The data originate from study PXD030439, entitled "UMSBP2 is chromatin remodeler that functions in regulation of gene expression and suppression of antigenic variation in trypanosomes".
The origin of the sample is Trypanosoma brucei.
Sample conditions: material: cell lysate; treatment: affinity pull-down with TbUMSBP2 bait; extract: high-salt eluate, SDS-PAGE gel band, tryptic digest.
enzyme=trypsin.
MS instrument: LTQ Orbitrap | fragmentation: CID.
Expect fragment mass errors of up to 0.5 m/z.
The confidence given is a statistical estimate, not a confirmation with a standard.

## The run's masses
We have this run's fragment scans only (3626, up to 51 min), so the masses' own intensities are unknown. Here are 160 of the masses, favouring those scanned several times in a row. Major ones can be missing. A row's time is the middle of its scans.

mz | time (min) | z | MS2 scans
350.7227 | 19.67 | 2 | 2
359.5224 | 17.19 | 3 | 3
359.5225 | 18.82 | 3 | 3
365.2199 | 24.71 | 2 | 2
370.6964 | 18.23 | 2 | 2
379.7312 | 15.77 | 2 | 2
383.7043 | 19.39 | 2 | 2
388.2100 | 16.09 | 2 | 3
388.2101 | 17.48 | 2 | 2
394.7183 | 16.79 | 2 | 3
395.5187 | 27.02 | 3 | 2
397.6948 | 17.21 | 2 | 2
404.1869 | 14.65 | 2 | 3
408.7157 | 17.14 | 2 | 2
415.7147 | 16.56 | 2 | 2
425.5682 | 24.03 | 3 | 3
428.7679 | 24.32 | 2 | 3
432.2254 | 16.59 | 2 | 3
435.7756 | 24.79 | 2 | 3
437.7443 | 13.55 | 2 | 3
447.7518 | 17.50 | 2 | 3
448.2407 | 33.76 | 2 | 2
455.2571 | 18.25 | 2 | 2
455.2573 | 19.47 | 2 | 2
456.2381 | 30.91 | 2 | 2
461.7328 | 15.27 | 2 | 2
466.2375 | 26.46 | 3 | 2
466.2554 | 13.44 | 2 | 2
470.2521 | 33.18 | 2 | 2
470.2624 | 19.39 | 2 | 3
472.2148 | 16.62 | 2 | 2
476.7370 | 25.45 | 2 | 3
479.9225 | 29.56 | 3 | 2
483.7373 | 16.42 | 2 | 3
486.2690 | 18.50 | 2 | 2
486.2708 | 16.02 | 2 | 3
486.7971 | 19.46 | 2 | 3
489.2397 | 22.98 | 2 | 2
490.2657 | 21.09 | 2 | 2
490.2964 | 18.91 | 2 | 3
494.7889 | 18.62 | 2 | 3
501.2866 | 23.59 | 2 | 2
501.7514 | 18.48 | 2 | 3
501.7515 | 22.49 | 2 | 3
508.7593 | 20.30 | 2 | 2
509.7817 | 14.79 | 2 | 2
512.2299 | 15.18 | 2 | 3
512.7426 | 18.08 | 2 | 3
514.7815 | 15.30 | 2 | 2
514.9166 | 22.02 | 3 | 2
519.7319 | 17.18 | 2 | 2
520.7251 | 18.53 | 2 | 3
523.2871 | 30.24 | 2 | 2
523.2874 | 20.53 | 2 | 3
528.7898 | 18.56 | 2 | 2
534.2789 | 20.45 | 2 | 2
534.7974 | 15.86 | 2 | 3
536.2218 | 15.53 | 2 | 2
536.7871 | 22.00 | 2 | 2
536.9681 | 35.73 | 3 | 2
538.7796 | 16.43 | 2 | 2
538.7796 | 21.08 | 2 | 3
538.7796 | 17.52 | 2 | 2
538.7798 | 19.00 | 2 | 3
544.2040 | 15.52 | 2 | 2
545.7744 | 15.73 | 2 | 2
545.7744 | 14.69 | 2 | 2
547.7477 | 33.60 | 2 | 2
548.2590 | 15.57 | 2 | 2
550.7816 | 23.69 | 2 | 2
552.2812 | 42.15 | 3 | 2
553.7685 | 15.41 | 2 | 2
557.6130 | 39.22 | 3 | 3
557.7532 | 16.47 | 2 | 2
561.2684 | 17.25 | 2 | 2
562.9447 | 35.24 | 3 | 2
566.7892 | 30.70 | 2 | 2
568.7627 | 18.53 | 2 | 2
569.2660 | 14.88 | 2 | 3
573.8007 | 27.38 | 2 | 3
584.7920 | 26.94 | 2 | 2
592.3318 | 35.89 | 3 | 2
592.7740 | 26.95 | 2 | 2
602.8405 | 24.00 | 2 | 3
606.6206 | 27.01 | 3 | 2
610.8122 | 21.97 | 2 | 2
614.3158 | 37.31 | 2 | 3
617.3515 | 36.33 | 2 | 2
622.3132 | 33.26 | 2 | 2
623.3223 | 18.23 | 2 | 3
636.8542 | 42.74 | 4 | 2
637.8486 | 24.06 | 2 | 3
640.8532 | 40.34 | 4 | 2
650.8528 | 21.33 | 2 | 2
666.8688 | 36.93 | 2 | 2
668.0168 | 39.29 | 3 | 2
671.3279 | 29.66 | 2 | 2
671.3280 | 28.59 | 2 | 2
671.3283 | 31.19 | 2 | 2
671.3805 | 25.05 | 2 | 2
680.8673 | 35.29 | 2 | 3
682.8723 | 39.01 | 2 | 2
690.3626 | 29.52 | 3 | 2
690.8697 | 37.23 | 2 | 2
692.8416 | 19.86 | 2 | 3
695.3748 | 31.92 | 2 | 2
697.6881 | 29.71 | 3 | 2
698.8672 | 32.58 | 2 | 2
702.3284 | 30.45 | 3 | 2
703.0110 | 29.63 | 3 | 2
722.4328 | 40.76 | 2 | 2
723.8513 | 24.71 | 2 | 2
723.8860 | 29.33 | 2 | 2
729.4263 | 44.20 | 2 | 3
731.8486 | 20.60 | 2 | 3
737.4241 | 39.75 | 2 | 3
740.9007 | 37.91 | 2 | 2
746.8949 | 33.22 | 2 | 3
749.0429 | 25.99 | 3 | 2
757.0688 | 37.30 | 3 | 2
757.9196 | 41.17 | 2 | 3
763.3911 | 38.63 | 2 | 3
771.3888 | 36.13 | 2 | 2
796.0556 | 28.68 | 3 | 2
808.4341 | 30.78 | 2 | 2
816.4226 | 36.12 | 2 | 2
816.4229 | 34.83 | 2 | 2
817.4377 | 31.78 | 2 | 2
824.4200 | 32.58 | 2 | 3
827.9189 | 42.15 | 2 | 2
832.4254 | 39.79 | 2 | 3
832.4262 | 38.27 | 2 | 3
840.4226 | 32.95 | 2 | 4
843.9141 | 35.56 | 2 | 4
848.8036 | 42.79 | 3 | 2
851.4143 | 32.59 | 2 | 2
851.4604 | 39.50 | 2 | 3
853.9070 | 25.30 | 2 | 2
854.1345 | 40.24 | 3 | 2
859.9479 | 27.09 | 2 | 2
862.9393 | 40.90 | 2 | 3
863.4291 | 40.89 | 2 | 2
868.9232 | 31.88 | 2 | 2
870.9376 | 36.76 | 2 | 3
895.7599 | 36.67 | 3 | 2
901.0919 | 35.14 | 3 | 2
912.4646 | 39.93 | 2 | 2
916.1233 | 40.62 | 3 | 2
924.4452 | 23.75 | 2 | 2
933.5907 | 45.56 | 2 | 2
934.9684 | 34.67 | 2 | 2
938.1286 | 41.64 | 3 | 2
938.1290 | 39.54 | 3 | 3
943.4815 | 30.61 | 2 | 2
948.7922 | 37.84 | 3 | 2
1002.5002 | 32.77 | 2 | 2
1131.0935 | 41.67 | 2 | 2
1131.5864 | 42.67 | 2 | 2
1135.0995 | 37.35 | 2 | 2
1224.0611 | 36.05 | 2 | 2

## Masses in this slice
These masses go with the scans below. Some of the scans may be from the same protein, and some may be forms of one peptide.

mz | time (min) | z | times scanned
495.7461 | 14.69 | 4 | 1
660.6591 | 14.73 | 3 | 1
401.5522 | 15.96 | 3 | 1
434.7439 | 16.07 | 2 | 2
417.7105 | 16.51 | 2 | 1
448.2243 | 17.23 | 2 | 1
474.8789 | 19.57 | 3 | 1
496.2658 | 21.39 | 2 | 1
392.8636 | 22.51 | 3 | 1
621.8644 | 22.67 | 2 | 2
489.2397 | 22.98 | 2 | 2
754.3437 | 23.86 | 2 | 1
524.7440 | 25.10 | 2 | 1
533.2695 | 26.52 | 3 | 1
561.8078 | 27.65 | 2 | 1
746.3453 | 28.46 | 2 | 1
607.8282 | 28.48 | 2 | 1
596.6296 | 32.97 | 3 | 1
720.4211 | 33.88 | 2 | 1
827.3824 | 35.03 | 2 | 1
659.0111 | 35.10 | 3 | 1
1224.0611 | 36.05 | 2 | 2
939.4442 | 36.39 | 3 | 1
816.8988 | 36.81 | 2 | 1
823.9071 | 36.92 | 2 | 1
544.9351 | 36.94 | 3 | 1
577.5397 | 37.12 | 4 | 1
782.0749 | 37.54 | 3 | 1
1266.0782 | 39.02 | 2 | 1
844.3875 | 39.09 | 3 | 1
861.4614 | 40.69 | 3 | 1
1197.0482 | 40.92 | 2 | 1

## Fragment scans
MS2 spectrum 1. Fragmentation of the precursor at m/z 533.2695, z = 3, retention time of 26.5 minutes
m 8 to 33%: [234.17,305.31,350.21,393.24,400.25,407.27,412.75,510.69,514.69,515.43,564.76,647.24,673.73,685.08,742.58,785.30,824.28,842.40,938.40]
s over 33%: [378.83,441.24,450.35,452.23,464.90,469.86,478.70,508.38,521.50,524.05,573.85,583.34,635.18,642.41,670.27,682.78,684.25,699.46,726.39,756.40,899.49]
Fragment assignments:
234.17,y2
305.31,y3
452.23,y4
583.34,y5
670.27,y6
785.30,y7
393.24,y7 2+
842.40,y8
899.49,y9
450.35,y9 2+
478.70,y10 2+
635.18,y13 2+
400.25,b4
642.41,b6
699.46,b7
350.21,b7 2+
756.40,b8
378.83,b8 2+
407.27,b9 2+
464.90,b10 2+
508.38,b11 2+
573.85,b12 2+
647.24,b13 2+
682.78,b14 2+
726.39,b15 2+
938.40,y10-H2O
564.76,b12-H2O 2+
Candidate: KVTAELGGGDSMFASK
Estimated confidence: 99%
Source protein: Glycerol kinase, glycosomal (GK, Q9NJP9)

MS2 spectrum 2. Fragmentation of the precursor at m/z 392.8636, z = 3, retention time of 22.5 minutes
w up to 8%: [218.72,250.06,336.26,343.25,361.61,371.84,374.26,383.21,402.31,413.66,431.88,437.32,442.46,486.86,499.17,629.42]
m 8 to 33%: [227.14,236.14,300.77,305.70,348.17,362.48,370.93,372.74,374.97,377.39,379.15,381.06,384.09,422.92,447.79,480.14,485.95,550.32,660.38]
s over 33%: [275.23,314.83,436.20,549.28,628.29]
Fragment assignments:
436.20,y3
218.72,y3 2+
549.28,y4
275.23,y4 2+
431.88,y7 2+
402.31,b3
499.17,b4
250.06,b4 2+
628.29,b5
314.83,b5 2+
305.70,b5-H2O 2+
374.26,a3
437.32,y3 13C
550.32,y4 13C
629.42,b5 13C
Candidate: KWSPELC[Carbamidomethyl]EK
Estimated confidence: 95%
Source protein: Glycerol kinase, glycosomal (GK, Q9NJP9)

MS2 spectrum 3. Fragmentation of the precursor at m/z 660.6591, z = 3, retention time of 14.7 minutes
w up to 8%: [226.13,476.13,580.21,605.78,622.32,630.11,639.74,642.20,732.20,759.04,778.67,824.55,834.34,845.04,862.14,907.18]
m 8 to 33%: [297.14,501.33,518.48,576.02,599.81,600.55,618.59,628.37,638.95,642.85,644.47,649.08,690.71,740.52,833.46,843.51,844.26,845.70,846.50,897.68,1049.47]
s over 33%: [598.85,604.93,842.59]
Fragment assignments:
501.33,y4
600.55,y5
842.59,y15 2+
604.93,y16 3+
297.14,b3
518.48,b10 2+
576.02,b11 2+
740.52,b14 2+
833.46,y15-H2O 2+
897.68,y16-H2O 2+
598.85,y16-H2O 3+
844.26,b16-H2O 2+
690.71,b13 2+ or b7
Candidate: APKPAPKDDDDDDVPKEK
Estimated confidence: 90%
Source protein: Elongation factor 1 gamma, putative (Tb11.01.4750, Q382L7)

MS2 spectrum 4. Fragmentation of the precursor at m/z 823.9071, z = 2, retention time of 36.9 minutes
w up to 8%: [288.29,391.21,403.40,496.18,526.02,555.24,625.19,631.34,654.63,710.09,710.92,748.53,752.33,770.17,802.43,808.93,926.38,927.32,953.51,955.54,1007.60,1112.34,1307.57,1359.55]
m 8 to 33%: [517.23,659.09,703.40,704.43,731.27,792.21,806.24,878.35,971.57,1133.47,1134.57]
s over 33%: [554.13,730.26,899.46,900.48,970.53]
Fragment assignments:
288.29,y2
403.40,y3
517.23,y4
703.40,y5
802.43,y6
899.46,y7
970.53,y8
1133.47,y9
1307.57,y10
710.92,y11 2+
748.53,b6
1359.55,b11
953.51,y8-NH3
496.18,b4-H2O
730.26,b6-H2O
926.38,b8-H2O
704.43,y5 13C
731.27,b6-H2O 13C
900.48,y7 13C
971.57,y8 13C
1134.57,y9 13C
Candidate: EPLC[Propionamide]YAPVWNDLR
Estimated confidence: 90%
Source protein: Glycerol kinase, glycosomal (GK, Q9NJP9)

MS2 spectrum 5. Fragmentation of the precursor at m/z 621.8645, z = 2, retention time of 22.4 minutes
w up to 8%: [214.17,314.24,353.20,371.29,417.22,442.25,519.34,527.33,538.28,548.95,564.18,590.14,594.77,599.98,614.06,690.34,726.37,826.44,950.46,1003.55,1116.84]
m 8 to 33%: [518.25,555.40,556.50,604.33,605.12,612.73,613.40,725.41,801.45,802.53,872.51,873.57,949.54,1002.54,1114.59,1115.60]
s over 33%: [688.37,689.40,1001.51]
Fragment assignments:
417.22,y3
518.25,y4
688.37,y6
801.45,y7
872.51,y8
1001.51,y9
1114.59,y10
371.29,b3
442.25,b4
555.40,b5
725.41,b7
826.44,b8
548.95,y10-H2O 2+
353.20,b3-H2O
538.28,b5-NH3
214.17,a2
527.33,a5
612.73,prec-H2O 2+
519.34,y4 13C
556.50,b5 13C
689.40,y6 13C
726.37,b7 13C
802.53,y7 13C
873.57,y8 13C
1002.54,y9 13C
1115.60,y10 13C
Candidate: KIEAIGITNQR
Estimated confidence: 99%
Source protein: Glycerol kinase, glycosomal (GK, Q9NJP9)

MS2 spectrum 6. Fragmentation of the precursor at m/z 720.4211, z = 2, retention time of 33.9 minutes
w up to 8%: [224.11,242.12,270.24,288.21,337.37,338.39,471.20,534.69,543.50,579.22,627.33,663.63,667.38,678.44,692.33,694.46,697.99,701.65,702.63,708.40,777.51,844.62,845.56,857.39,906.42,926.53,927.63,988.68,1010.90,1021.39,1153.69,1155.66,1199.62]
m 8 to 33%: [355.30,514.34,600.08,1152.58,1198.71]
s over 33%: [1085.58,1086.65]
Fragment assignments:
288.21,y2
514.34,y4
627.33,y5
857.39,y7
988.68,y8
1085.58,y9
543.50,y9 2+
1198.71,y10
600.08,y10 2+
242.12,b2
355.30,b3
926.53,b8
1152.58,b10
270.24,y2-H2O
337.37,b3-H2O
927.63,b8 13C
1086.65,y9 13C
1153.69,b10 13C
1199.62,y10 13C
Candidate: LKIPMETLPEIR
Estimated confidence: 99%
Source protein: Glycerol kinase, glycosomal (GK, Q9NJP9)

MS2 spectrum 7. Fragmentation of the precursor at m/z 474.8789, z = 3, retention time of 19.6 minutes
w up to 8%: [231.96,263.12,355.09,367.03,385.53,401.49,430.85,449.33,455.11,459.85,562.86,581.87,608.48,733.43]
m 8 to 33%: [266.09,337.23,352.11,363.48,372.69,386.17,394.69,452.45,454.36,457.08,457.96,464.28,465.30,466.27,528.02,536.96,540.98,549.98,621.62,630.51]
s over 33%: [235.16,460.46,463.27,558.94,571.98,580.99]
Fragment assignments:
452.45,y8 2+
580.99,y11 2+
630.51,y12 2+
263.12,b2
337.23,b6 2+
733.43,y7-NH3
235.16,a2
Candidate: YVGSIDQGTTSTR, carrying a calcium ion in place of two protons (+37.947 Da) at an undetermined site
Estimated confidence: 30%
Next best: other (70%)
Source protein: Glycerol kinase, glycosomal (GK, Q9NJP9), if the peptide is right

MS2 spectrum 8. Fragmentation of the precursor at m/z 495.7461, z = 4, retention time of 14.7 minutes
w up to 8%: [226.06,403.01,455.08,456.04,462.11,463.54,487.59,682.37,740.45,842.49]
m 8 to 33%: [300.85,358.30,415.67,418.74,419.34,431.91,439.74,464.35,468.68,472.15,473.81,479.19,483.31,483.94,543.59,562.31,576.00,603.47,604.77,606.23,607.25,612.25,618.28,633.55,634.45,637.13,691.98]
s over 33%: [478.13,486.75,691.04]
Same neutral mass as scan 3, at another charge and at about the same time. Shared peaks include that scan's b11 2+, b14 2+, y15 2+ and y16 3+.
Fragment assignments:
300.85,y5 2+
358.30,y6 2+
415.67,y7 2+
842.49,y15 2+
604.77,y16 3+
562.31,b6
576.00,b11 2+
633.55,b12 2+
691.04,b13 2+
740.45,b14 2+
612.25,b17 3+
483.31,y4-H2O
Candidate: APKPAPKDDDDDDVPKEK
Estimated confidence: 99%
Source protein: Elongation factor 1 gamma, putative (Tb11.01.4750, Q382L7)

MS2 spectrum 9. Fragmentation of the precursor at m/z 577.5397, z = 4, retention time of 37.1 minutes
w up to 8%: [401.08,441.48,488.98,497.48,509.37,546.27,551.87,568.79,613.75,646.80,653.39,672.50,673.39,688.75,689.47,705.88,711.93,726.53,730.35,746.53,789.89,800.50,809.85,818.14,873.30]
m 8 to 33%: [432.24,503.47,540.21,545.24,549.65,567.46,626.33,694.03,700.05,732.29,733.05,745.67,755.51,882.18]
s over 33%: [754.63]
Fragment assignments: no ion series assigned
Candidate: no peptide assigned

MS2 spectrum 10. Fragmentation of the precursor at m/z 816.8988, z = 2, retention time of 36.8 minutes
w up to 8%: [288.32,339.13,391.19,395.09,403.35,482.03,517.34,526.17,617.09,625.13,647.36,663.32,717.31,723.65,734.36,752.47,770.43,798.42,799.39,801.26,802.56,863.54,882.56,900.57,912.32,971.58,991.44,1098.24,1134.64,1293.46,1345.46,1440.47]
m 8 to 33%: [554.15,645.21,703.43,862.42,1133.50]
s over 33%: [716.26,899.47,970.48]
Compared with scan 4, the neutral mass is about 14.02 Da lighter. Recurring here: that scan's y2, y3, y4, y5, y7, y8 and y9. Moved by the same mass: that scan's b6 to 734.36.
Fragment assignments:
288.32,y2
403.35,y3
517.34,y4
703.43,y5
899.47,y7
970.48,y8
1133.50,y9
647.36,y10 2+
752.47,y12 2+
663.32,b5
734.36,b6
882.56,y7-NH3
645.21,b5-H2O
716.26,b6-H2O
717.31,b6-H2O 13C
900.57,y7 13C
971.58,y8 13C
1134.64,y9 13C
Candidate: EPLC[Carbamidomethyl]YAPVWNDLR
Estimated confidence: 99%
Source protein: Glycerol kinase, glycosomal (GK, Q9NJP9)

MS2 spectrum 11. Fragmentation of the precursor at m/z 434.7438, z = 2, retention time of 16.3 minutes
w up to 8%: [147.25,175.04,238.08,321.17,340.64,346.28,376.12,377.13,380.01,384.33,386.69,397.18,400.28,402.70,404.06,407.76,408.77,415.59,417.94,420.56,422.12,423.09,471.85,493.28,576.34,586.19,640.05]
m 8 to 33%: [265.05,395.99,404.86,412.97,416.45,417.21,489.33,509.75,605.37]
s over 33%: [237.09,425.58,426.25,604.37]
Fragment assignments:
147.25,y1
376.12,y3
489.33,y4
604.37,y5
265.05,b2
380.01,b3
493.28,b4
576.34,b5-H2O
237.09,a2
425.58,prec-H2O 2+
605.37,y5 13C
Candidate: TYDITKK
Estimated confidence: 95%
Source protein: Glycerol kinase, glycosomal (GK, Q9NJP9)

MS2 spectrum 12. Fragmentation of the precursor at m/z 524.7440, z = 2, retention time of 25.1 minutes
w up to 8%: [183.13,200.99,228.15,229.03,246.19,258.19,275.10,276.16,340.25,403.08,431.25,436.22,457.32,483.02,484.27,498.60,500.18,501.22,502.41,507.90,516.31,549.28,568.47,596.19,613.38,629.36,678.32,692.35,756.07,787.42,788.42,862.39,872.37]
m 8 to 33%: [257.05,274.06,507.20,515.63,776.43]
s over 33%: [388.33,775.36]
Relative to scan 2, this peptide measures about 128.10 Da lighter. Recurring here: scan 2's y3 and y4. Moved by the same mass: that scan's b3 to 274.06 (b2 here), b5 to 500.18 (b4 here).
Fragment assignments:
276.16,y2
436.22,y3
549.28,y4
678.32,y5
775.36,y6
388.33,y6 2+
862.39,y7
274.06,b2
500.18,b4
257.05,b2-NH3
246.19,a2
515.63,prec-H2O 2+
776.43,y6 13C
Candidate: WSPELC[Carbamidomethyl]EK
Estimated confidence: 99%
Source protein: Glycerol kinase, glycosomal (GK, Q9NJP9)

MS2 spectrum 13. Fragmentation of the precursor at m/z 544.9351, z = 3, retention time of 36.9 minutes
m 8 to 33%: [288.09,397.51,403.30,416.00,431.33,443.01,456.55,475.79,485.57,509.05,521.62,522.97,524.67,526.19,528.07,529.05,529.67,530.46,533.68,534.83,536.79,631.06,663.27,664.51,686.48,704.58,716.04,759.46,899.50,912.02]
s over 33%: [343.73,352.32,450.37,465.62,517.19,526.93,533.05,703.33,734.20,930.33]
Same neutral mass as scan 10, in a different charge state and at about the same time. The peaks in common include that scan's b5, b6, y2, y3, y4, y5 and y7.
Fragment assignments:
288.09,y2
403.30,y3
517.19,y4
703.33,y5
352.32,y5 2+
899.50,y7
450.37,y7 2+
485.57,y8 2+
663.27,b5
734.20,b6
416.00,b7 2+
930.33,b8
465.62,b8 2+
Candidate: EPLC[Carbamidomethyl]YAPVWNDLR
Estimated confidence: 99%
Source protein: Glycerol kinase, glycosomal (GK, Q9NJP9)

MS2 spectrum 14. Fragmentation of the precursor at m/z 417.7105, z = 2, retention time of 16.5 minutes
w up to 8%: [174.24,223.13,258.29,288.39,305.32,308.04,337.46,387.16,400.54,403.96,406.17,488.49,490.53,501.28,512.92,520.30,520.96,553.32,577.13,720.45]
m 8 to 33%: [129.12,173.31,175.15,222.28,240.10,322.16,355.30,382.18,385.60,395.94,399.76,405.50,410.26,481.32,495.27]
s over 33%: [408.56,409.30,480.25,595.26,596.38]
Fragment assignments:
175.15,y1
322.16,y2
480.25,y4
595.26,y5
240.10,b2
355.30,b3
495.27,b5-H2O
408.56,prec-H2O 2+
481.32,y4 13C
596.38,y5 13C
Candidate: [Gln->pyro-Glu]-QKDASFR
Estimated confidence: 95%
Source protein: Glycerol kinase, glycosomal (GK, Q9NJP9)

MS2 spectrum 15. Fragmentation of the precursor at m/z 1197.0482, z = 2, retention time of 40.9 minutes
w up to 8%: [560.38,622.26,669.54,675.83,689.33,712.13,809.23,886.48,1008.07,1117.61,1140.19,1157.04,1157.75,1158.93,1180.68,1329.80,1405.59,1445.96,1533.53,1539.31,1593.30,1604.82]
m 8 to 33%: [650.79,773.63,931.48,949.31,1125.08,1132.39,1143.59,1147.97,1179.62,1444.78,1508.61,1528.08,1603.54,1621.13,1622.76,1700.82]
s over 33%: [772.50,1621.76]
Fragment assignments:
560.38,y5
772.50,y7
1143.59,y10
1329.80,y11
1444.78,y12
689.33,b6
949.31,b8
1508.61,b12
1621.76,b13
931.48,b8-H2O
1700.82,b14-H2O
773.63,y7 13C
1445.96,y12 13C
1622.76,b13 13C
Candidate: DVEDTELFDWEEIPDVSAQR
Estimated confidence: 90%
Source protein: Elongation factor 1 gamma, putative (Tb11.01.4750, Q382L7)

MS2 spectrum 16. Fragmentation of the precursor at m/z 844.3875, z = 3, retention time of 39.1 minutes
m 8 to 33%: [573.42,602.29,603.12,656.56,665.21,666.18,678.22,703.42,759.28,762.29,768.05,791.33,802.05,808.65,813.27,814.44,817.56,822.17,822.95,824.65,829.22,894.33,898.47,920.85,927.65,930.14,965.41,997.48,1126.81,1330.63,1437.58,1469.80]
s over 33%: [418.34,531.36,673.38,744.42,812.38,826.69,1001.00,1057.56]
Fragment assignments:
418.34,y3
531.36,y4
602.29,y5
673.38,y6
744.42,y7
703.42,y13 2+
768.05,y14 2+
817.56,y15 2+
927.65,y17 2+
678.22,b6
898.47,b8
997.48,b9
894.33,b16 2+
930.14,b17 2+
965.41,b18 2+
808.65,y15-H2O 2+
1001.00,y18 2+ or b19 2+
1057.56,y19 2+ or b20 2+
603.12,y5 13C
Candidate: SNSELFGYVETDEC[Carbamidomethyl]GVAAALNER
Estimated confidence: 90%
Source protein: Glycerol kinase, glycosomal (GK, Q9NJP9)

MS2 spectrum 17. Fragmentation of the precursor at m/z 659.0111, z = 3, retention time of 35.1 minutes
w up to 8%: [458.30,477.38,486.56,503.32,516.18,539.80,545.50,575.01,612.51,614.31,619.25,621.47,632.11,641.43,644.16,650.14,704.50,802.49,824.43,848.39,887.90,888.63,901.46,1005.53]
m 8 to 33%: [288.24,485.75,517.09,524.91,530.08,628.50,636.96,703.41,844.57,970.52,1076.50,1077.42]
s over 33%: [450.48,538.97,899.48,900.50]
Against scan 13, this peptide measures about 342.23 Da heavier. Shared peaks include scan 13's y2, y4, y5, y7, y7 2+ and y8 2+. Shifted by that mass, divided by the ion's charge: that scan's b5 to 1005.53 (b8 here), b6 to 1076.50 (b9 here), b8 2+ to 636.96 (b11 2+ here).
Fragment assignments:
288.24,y2
517.09,y4
703.41,y5
802.49,y6
899.48,y7
450.48,y7 2+
970.52,y8
485.75,y8 2+
887.90,y14 2+
1005.53,b8
503.32,b8 2+
1076.50,b9
538.97,b9 2+
636.96,b11 2+
844.57,b14 2+
530.08,b9-H2O 2+ or b9-NH3 2+
704.50,y5 13C
900.50,y7 13C
1077.42,b9 13C
Candidate: VTKE[Methyl]PLC[Carbamidomethyl]YAPVWNDLR
Estimated confidence: 60%
Next best: VTK[Methyl]EPLC[Carbamidomethyl]YAPVWNDLR (15%); other (25%)
Source protein: Glycerol kinase, glycosomal (GK, Q9NJP9), if the peptide is right

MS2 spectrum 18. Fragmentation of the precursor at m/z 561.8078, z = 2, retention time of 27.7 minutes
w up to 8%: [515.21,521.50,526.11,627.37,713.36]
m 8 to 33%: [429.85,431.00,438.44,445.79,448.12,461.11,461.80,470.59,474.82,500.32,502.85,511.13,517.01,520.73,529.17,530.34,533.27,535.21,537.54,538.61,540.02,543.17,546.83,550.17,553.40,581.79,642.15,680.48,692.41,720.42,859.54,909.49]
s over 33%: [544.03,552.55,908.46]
Fragment assignments:
692.41,y6
908.46,y8
552.55,prec-H2O 2+
909.49,y8 13C
Candidate: ITSEGVFLEK
Estimated confidence: 60%
Next best: other (40%)
Source protein: fumarate hydratase (Tb03.26J7.860, Q580J2), if the peptide is right

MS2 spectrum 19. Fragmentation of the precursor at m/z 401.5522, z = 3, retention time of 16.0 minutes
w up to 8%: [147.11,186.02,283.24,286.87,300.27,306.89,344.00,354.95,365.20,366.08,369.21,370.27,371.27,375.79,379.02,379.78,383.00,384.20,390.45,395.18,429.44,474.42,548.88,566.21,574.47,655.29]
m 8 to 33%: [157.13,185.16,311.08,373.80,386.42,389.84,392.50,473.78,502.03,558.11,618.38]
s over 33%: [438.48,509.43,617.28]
Fragment assignments:
147.11,y1
373.80,y7 2+
438.48,y8 2+
473.78,y9 2+
509.43,y10 2+
311.08,b4-NH3
Candidate: ANAAEGEALTKK
Estimated confidence: 99%
Source protein: Elongation factor 1 gamma, putative (Tb11.01.4750, Q382L7)

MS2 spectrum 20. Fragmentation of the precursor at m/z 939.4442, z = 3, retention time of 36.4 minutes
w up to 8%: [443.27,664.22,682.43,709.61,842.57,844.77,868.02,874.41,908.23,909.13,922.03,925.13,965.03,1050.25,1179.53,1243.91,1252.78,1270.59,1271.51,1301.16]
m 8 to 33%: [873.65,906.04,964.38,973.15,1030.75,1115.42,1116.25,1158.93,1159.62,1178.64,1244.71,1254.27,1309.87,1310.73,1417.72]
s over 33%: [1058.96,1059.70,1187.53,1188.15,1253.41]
Fragment assignments:
1270.59,y11
1417.72,y12
709.61,y12 2+
844.77,y15 2+
909.13,y16 2+
973.15,y17 2+
1030.75,y18 2+
1058.96,y19 2+
1115.42,y20 2+
1158.93,y21 2+
1187.53,y22 2+
1253.41,y23 2+
1309.87,y24 2+
873.65,y24 3+
906.04,y25 3+
443.27,b4
925.13,b18 2+
1178.64,y22-H2O 2+
682.43,b7-H2O
964.38,y17-H2O 2+ or y17-NH3 2+
1271.51,y11 13C
Candidate: TPIMGSIGDQQSALFGNMC[Carbamidomethyl]FEKGEAK
Estimated confidence: 90%
Source protein: Glycerol kinase, glycosomal (GK, Q9NJP9)

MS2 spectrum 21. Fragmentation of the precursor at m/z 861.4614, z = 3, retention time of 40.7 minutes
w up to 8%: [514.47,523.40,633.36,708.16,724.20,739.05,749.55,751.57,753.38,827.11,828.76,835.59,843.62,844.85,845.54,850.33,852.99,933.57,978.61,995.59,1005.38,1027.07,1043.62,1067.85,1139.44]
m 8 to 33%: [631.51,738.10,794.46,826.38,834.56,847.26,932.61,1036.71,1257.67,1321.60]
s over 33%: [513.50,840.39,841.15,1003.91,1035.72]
Fragment assignments: no ion series assigned
Candidate: not identified

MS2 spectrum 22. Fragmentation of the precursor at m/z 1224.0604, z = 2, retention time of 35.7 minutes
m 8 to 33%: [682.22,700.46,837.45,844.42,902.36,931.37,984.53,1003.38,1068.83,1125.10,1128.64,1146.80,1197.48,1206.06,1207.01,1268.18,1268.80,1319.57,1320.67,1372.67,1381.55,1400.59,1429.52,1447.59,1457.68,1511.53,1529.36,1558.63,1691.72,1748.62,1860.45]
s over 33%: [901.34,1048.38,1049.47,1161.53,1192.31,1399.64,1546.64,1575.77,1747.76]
Compared with scan 20, the neutral mass is about 369.20 Da lighter. Moved by the same mass, divided by the ion's charge: scan 20's y11 to 901.34 (y7 here), y12 to 1048.38 (y8 here), y24 2+ to 1125.10 (y20 2+ here).
Fragment assignments:
901.34,y7
1048.38,y8
1161.53,y9
1319.57,y11
1447.59,y12
1575.77,y13
1747.76,y15
931.37,y16 2+
1125.10,y20 2+
700.46,b7
1128.64,b11
1399.64,b14
1546.64,b15
1429.52,y12-H2O
1558.63,y13-NH3
682.22,b7-H2O
1197.48,b12-H2O
844.42,y6 or a9
902.36,y7 13C
1049.47,y8 13C
1320.67,y11 13C
1400.59,b14 13C
1748.62,y15 13C
Candidate: TPIMGSIGDQQSALFGNM[Oxidation]C[Carbamidomethyl]FEK
Estimated confidence: 99%
Source protein: Glycerol kinase, glycosomal (GK, Q9NJP9)

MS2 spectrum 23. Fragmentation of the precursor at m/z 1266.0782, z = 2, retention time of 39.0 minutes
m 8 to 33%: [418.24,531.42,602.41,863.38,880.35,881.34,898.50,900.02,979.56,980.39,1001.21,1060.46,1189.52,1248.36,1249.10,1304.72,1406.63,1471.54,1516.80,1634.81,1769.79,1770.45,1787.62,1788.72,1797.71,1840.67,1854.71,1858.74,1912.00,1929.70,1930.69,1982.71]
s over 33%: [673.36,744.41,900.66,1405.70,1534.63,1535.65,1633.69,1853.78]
Same neutral mass as scan 16, at another charge and at about the same time. The peaks in common include that scan's b8, y5, y6 and y7.
Fragment assignments:
602.41,y5
673.36,y6
744.41,y7
900.66,y9
1060.46,y10
1189.52,y11
1304.72,y12
1405.70,y13
1534.63,y14
1633.69,y15
1853.78,y17
1001.21,y18 2+
898.50,b8
1471.54,b13
1787.62,b16
1858.74,b17
1929.70,b18
1516.80,y14-H2O
880.35,b8-H2O
979.56,b9-H2O
980.39,b9-NH3
1769.79,b16-H2O
1840.67,b17-H2O
1912.00,b18-H2O
418.24,y3 or b4
531.42,y4 or b5
1406.63,y13 13C
1535.65,y14 13C
1634.81,y15 13C
1788.72,b16 13C
1854.71,y17 13C
1930.69,b18 13C
Candidate: SNSELFGYVETDEC[Carbamidomethyl]GVAAALNER
Estimated confidence: 99%
Source protein: Glycerol kinase, glycosomal (GK, Q9NJP9)

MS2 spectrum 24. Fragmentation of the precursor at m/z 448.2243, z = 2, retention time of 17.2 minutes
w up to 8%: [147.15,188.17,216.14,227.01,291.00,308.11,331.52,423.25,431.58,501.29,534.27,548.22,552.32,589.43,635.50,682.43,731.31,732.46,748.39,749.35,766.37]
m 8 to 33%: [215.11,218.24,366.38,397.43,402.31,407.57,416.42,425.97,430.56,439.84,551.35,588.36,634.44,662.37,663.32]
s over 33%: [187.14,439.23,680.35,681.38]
Fragment assignments:
147.15,y1
218.24,y2
402.31,y4
501.29,y5
588.36,y6
308.11,b2
749.35,b7
548.22,b5-NH3
731.31,b7-H2O
439.23,prec-H2O 2+
589.43,y6 13C
732.46,b7-H2O 13C
Candidate: C[Carbamidomethyl]M[Oxidation]SVAIAK
Estimated confidence: 99%
Source protein: Glycerol kinase, glycosomal (GK, Q9NJP9)

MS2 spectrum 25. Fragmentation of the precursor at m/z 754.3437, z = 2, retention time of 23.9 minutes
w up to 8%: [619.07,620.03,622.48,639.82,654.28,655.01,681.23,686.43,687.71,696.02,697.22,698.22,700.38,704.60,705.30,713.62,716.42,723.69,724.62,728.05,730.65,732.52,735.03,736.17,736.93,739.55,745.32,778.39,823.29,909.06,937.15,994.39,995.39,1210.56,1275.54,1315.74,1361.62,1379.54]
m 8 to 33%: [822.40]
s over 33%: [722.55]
Fragment assignments:
686.43,y6
994.39,y10
654.28,y13 2+
822.40,b9
745.32,prec-H2O 2+
995.39,y10 13C
Candidate: VTAELGGGDSM[Oxidation]FASK plus a sodium ion in place of a proton (+21.982 Da), site not determined
Estimated confidence: 40%
Next best: other (60%)
Source protein: Glycerol kinase, glycosomal (GK, Q9NJP9), if the peptide is right

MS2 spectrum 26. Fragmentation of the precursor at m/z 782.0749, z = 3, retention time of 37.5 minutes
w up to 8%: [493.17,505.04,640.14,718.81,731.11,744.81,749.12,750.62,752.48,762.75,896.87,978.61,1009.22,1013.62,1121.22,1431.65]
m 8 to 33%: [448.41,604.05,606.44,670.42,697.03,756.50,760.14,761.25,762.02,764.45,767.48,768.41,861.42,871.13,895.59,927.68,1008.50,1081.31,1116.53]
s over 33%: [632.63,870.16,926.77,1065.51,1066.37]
Fragment assignments:
670.42,y6
895.59,y8
448.41,y8 2+
505.04,y9 2+
604.05,y11 2+
632.63,y12 2+
697.03,y13 2+
870.16,y15 2+
926.77,y16 2+
1065.51,y18 2+
1116.53,y19 2+
493.17,b4
606.44,b5
1081.31,b8
1431.65,b12-H2O
861.42,y15-NH3 2+ or y15-H2O 2+
1008.50,y9 or y17 2+
Candidate: ITDYLC[Carbamidomethyl]WEGPTIPKPVLEGR
Estimated confidence: 99%
Source protein: Elongation factor 1 gamma, putative (Tb11.01.4750, Q382L7)

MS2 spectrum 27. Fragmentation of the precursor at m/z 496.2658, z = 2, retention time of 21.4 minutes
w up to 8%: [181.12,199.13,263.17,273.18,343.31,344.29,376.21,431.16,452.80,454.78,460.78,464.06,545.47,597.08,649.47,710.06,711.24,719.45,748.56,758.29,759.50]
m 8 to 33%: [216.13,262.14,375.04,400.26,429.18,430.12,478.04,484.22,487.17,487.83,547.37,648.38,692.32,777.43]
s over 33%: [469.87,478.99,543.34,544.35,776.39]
Fragment assignments:
343.31,y3
400.26,y4
547.37,y5
648.38,y6
719.45,y7
776.39,y8
452.80,y9 2+
216.13,b2
273.18,b3
344.29,b4
199.13,b2-NH3
487.17,prec-H2O 2+
649.47,y6 13C
777.43,y8 13C
Candidate: SQGATFGPVK
Estimated confidence: 99%
Source protein: Elongation factor 1 gamma, putative (Tb11.01.4750, Q382L7)

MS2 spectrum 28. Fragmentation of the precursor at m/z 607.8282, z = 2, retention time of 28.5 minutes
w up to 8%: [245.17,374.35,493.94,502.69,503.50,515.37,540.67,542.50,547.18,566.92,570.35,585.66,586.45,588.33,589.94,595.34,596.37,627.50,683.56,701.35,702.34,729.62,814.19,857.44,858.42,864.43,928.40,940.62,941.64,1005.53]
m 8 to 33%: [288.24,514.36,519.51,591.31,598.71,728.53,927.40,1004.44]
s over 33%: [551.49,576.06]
Relative to scan 6, this peptide measures about 225.19 Da lighter. Recurring here: scan 6's y2, y4, y5 and y7. Shifted by that mass: that scan's b8 to 701.35 (b6 here), b10 to 927.40 (b8 here).
Fragment assignments:
288.24,y2
514.36,y4
627.50,y5
728.53,y6
857.44,y7
1004.44,y8
551.49,y9 2+
588.33,b5
701.35,b6
927.40,b8
570.35,b5-H2O
598.71,prec-H2O 2+
515.37,y4 13C
702.34,b6 13C
729.62,y6 13C
858.42,y7 13C
928.40,b8 13C
1005.53,y8 13C
Candidate: IPM[Oxidation]ETLPEIR
Estimated confidence: 99%
Source protein: Glycerol kinase, glycosomal (GK, Q9NJP9)

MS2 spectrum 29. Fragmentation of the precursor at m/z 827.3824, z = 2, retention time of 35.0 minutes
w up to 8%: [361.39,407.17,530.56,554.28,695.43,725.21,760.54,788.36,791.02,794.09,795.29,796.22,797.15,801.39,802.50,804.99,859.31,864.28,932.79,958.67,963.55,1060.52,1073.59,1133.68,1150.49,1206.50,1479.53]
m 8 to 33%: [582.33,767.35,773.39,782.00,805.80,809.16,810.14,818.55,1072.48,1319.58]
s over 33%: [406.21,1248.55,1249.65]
Fragment assignments:
406.21,y3
859.31,y8
1072.48,y10
582.33,b4
795.29,b6
963.55,b8
1133.68,b10
1248.55,b11
1319.58,b12
1479.53,b13
1206.50,y11-NH3
554.28,a4
767.35,a6
818.55,prec-H2O 2+
407.17,y3 13C
796.22,b6 13C
1073.59,y10 13C
1249.65,b11 13C
Candidate: WMLENVPAVADAC[Carbamidomethyl]R + a sodium ion in place of a proton (+21.982 Da) (site open)
Estimated confidence: 90%
Source protein: Glycerol kinase, glycosomal (GK, Q9NJP9)

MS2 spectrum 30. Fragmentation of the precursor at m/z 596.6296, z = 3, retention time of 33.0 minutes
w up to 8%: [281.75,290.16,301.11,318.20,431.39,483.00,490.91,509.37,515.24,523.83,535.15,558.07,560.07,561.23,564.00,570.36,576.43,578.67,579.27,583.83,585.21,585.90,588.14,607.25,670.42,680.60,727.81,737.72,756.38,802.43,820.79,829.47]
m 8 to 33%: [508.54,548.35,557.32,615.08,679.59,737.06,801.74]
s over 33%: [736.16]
Fragment assignments:
508.54,y9 2+
615.08,y11 2+
679.59,y12 2+
736.16,y13 2+
801.74,y14 2+
318.20,b2
431.39,b3
290.16,a2
Candidate: WMLENVPAVADAC[Carbamidomethyl]RR
Estimated confidence: 99%
Source protein: Glycerol kinase, glycosomal (GK, Q9NJP9)

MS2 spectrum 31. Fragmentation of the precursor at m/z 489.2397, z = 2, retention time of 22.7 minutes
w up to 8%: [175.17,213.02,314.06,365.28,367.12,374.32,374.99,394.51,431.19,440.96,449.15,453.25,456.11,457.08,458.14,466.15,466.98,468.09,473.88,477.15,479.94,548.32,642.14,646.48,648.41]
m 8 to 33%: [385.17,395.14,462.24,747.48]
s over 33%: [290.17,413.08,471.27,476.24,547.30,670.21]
Fragment assignments:
175.17,y1
290.17,y2
476.24,y3
547.30,y4
646.48,y5
747.48,y6
374.32,y6 2+
431.19,b4
365.28,y6-H2O 2+
314.06,b3-H2O
477.15,y3 13C
548.32,y4 13C
Candidate: ETTVAWDR
Estimated confidence: 99%
Source protein: Glycerol kinase, glycosomal (GK, Q9NJP9)

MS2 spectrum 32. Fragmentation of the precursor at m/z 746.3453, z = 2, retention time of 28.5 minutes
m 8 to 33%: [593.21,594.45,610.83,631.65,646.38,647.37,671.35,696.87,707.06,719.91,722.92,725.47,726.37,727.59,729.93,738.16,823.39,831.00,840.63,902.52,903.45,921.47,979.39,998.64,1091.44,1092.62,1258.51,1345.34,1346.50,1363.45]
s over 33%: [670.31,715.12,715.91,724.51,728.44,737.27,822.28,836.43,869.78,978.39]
Fragment assignments: no ion series assigned
Candidate: no confident match

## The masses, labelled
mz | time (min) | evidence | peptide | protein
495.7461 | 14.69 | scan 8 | APKPAPKDDDDDDVPKEK | Elongation factor 1 gamma, putative (Q382L7)
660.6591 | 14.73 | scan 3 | APKPAPKDDDDDDVPKEK | Elongation factor 1 gamma, putative (Q382L7)
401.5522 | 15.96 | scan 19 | ANAAEGEALTKK | Elongation factor 1 gamma, putative (Q382L7)
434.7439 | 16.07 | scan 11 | TYDITKK | GK
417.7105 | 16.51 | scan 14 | [Gln->pyro-Glu]-QKDASFR | GK
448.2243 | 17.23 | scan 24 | C[Carbamidomethyl]M[Oxidation]SVAIAK | GK
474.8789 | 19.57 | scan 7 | YVGSIDQGTTSTR plus a calcium ion in place of two protons (+37.947 Da), site not determined (only a guess) | GK, if the peptide is right
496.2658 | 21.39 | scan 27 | SQGATFGPVK | Elongation factor 1 gamma, putative (Q382L7)
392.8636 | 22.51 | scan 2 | KWSPELC[Carbamidomethyl]EK | GK
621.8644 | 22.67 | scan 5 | KIEAIGITNQR | GK
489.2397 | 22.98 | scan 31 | ETTVAWDR | GK
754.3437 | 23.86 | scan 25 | VTAELGGGDSM[Oxidation]FASK with a sodium ion in place of a proton (+21.982 Da) (unlocalised) (only a guess) | GK, if the peptide is right
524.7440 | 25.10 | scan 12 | WSPELC[Carbamidomethyl]EK | GK
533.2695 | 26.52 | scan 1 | KVTAELGGGDSMFASK | GK
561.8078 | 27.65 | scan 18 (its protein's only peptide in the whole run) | ITSEGVFLEK (uncertain) | Tb03.26J7.860, if the peptide is right (rests on one peptide)
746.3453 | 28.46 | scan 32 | not assigned | -
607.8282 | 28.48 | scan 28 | IPM[Oxidation]ETLPEIR | GK
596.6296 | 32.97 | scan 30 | WMLENVPAVADAC[Carbamidomethyl]RR | GK
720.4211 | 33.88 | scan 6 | LKIPMETLPEIR | GK
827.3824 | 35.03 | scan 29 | WMLENVPAVADAC[Carbamidomethyl]R and a sodium ion in place of a proton (+21.982 Da), position not fixed by the fragments | GK
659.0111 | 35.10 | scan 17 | VTKE[Methyl]PLC[Carbamidomethyl]YAPVWNDLR (uncertain) | GK, if the peptide is right
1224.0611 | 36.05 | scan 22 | TPIMGSIGDQQSALFGNM[Oxidation]C[Carbamidomethyl]FEK | GK
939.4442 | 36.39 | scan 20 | TPIMGSIGDQQSALFGNMC[Carbamidomethyl]FEKGEAK | GK
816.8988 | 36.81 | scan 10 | EPLC[Carbamidomethyl]YAPVWNDLR | GK
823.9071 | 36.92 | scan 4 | EPLC[Propionamide]YAPVWNDLR | GK
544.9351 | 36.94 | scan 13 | EPLC[Carbamidomethyl]YAPVWNDLR | GK
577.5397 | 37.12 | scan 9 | not assigned | -
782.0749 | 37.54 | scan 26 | ITDYLC[Carbamidomethyl]WEGPTIPKPVLEGR | Elongation factor 1 gamma, putative (Q382L7)
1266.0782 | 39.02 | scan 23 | SNSELFGYVETDEC[Carbamidomethyl]GVAAALNER | GK
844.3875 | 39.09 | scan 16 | SNSELFGYVETDEC[Carbamidomethyl]GVAAALNER | GK
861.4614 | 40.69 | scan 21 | not assigned | -
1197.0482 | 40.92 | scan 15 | DVEDTELFDWEEIPDVSAQR | Elongation factor 1 gamma, putative (Q382L7)

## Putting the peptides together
- Scans 1, 2, 4, 5, 6, 10, 11, 12, 13, 14, 16, 20, 22, 23, 24, 28, 29, 30 and 31: 16 peptides of Glycerol kinase, glycosomal (GK, Q9NJP9). These scans cover residues 57-64, 67-92, 96-130, 147-161 and 202-271 of its 512 residues. Scans 7, 17 and 25 may belong here too.
- Scans 3, 8, 15, 19, 26 and 27: 5 peptides of Elongation factor 1 gamma, putative (Tb11.01.4750, Q382L7). These scans cover residues 300-311, 334-343, 357-374, 488-507 and 510-529 of its 532 residues.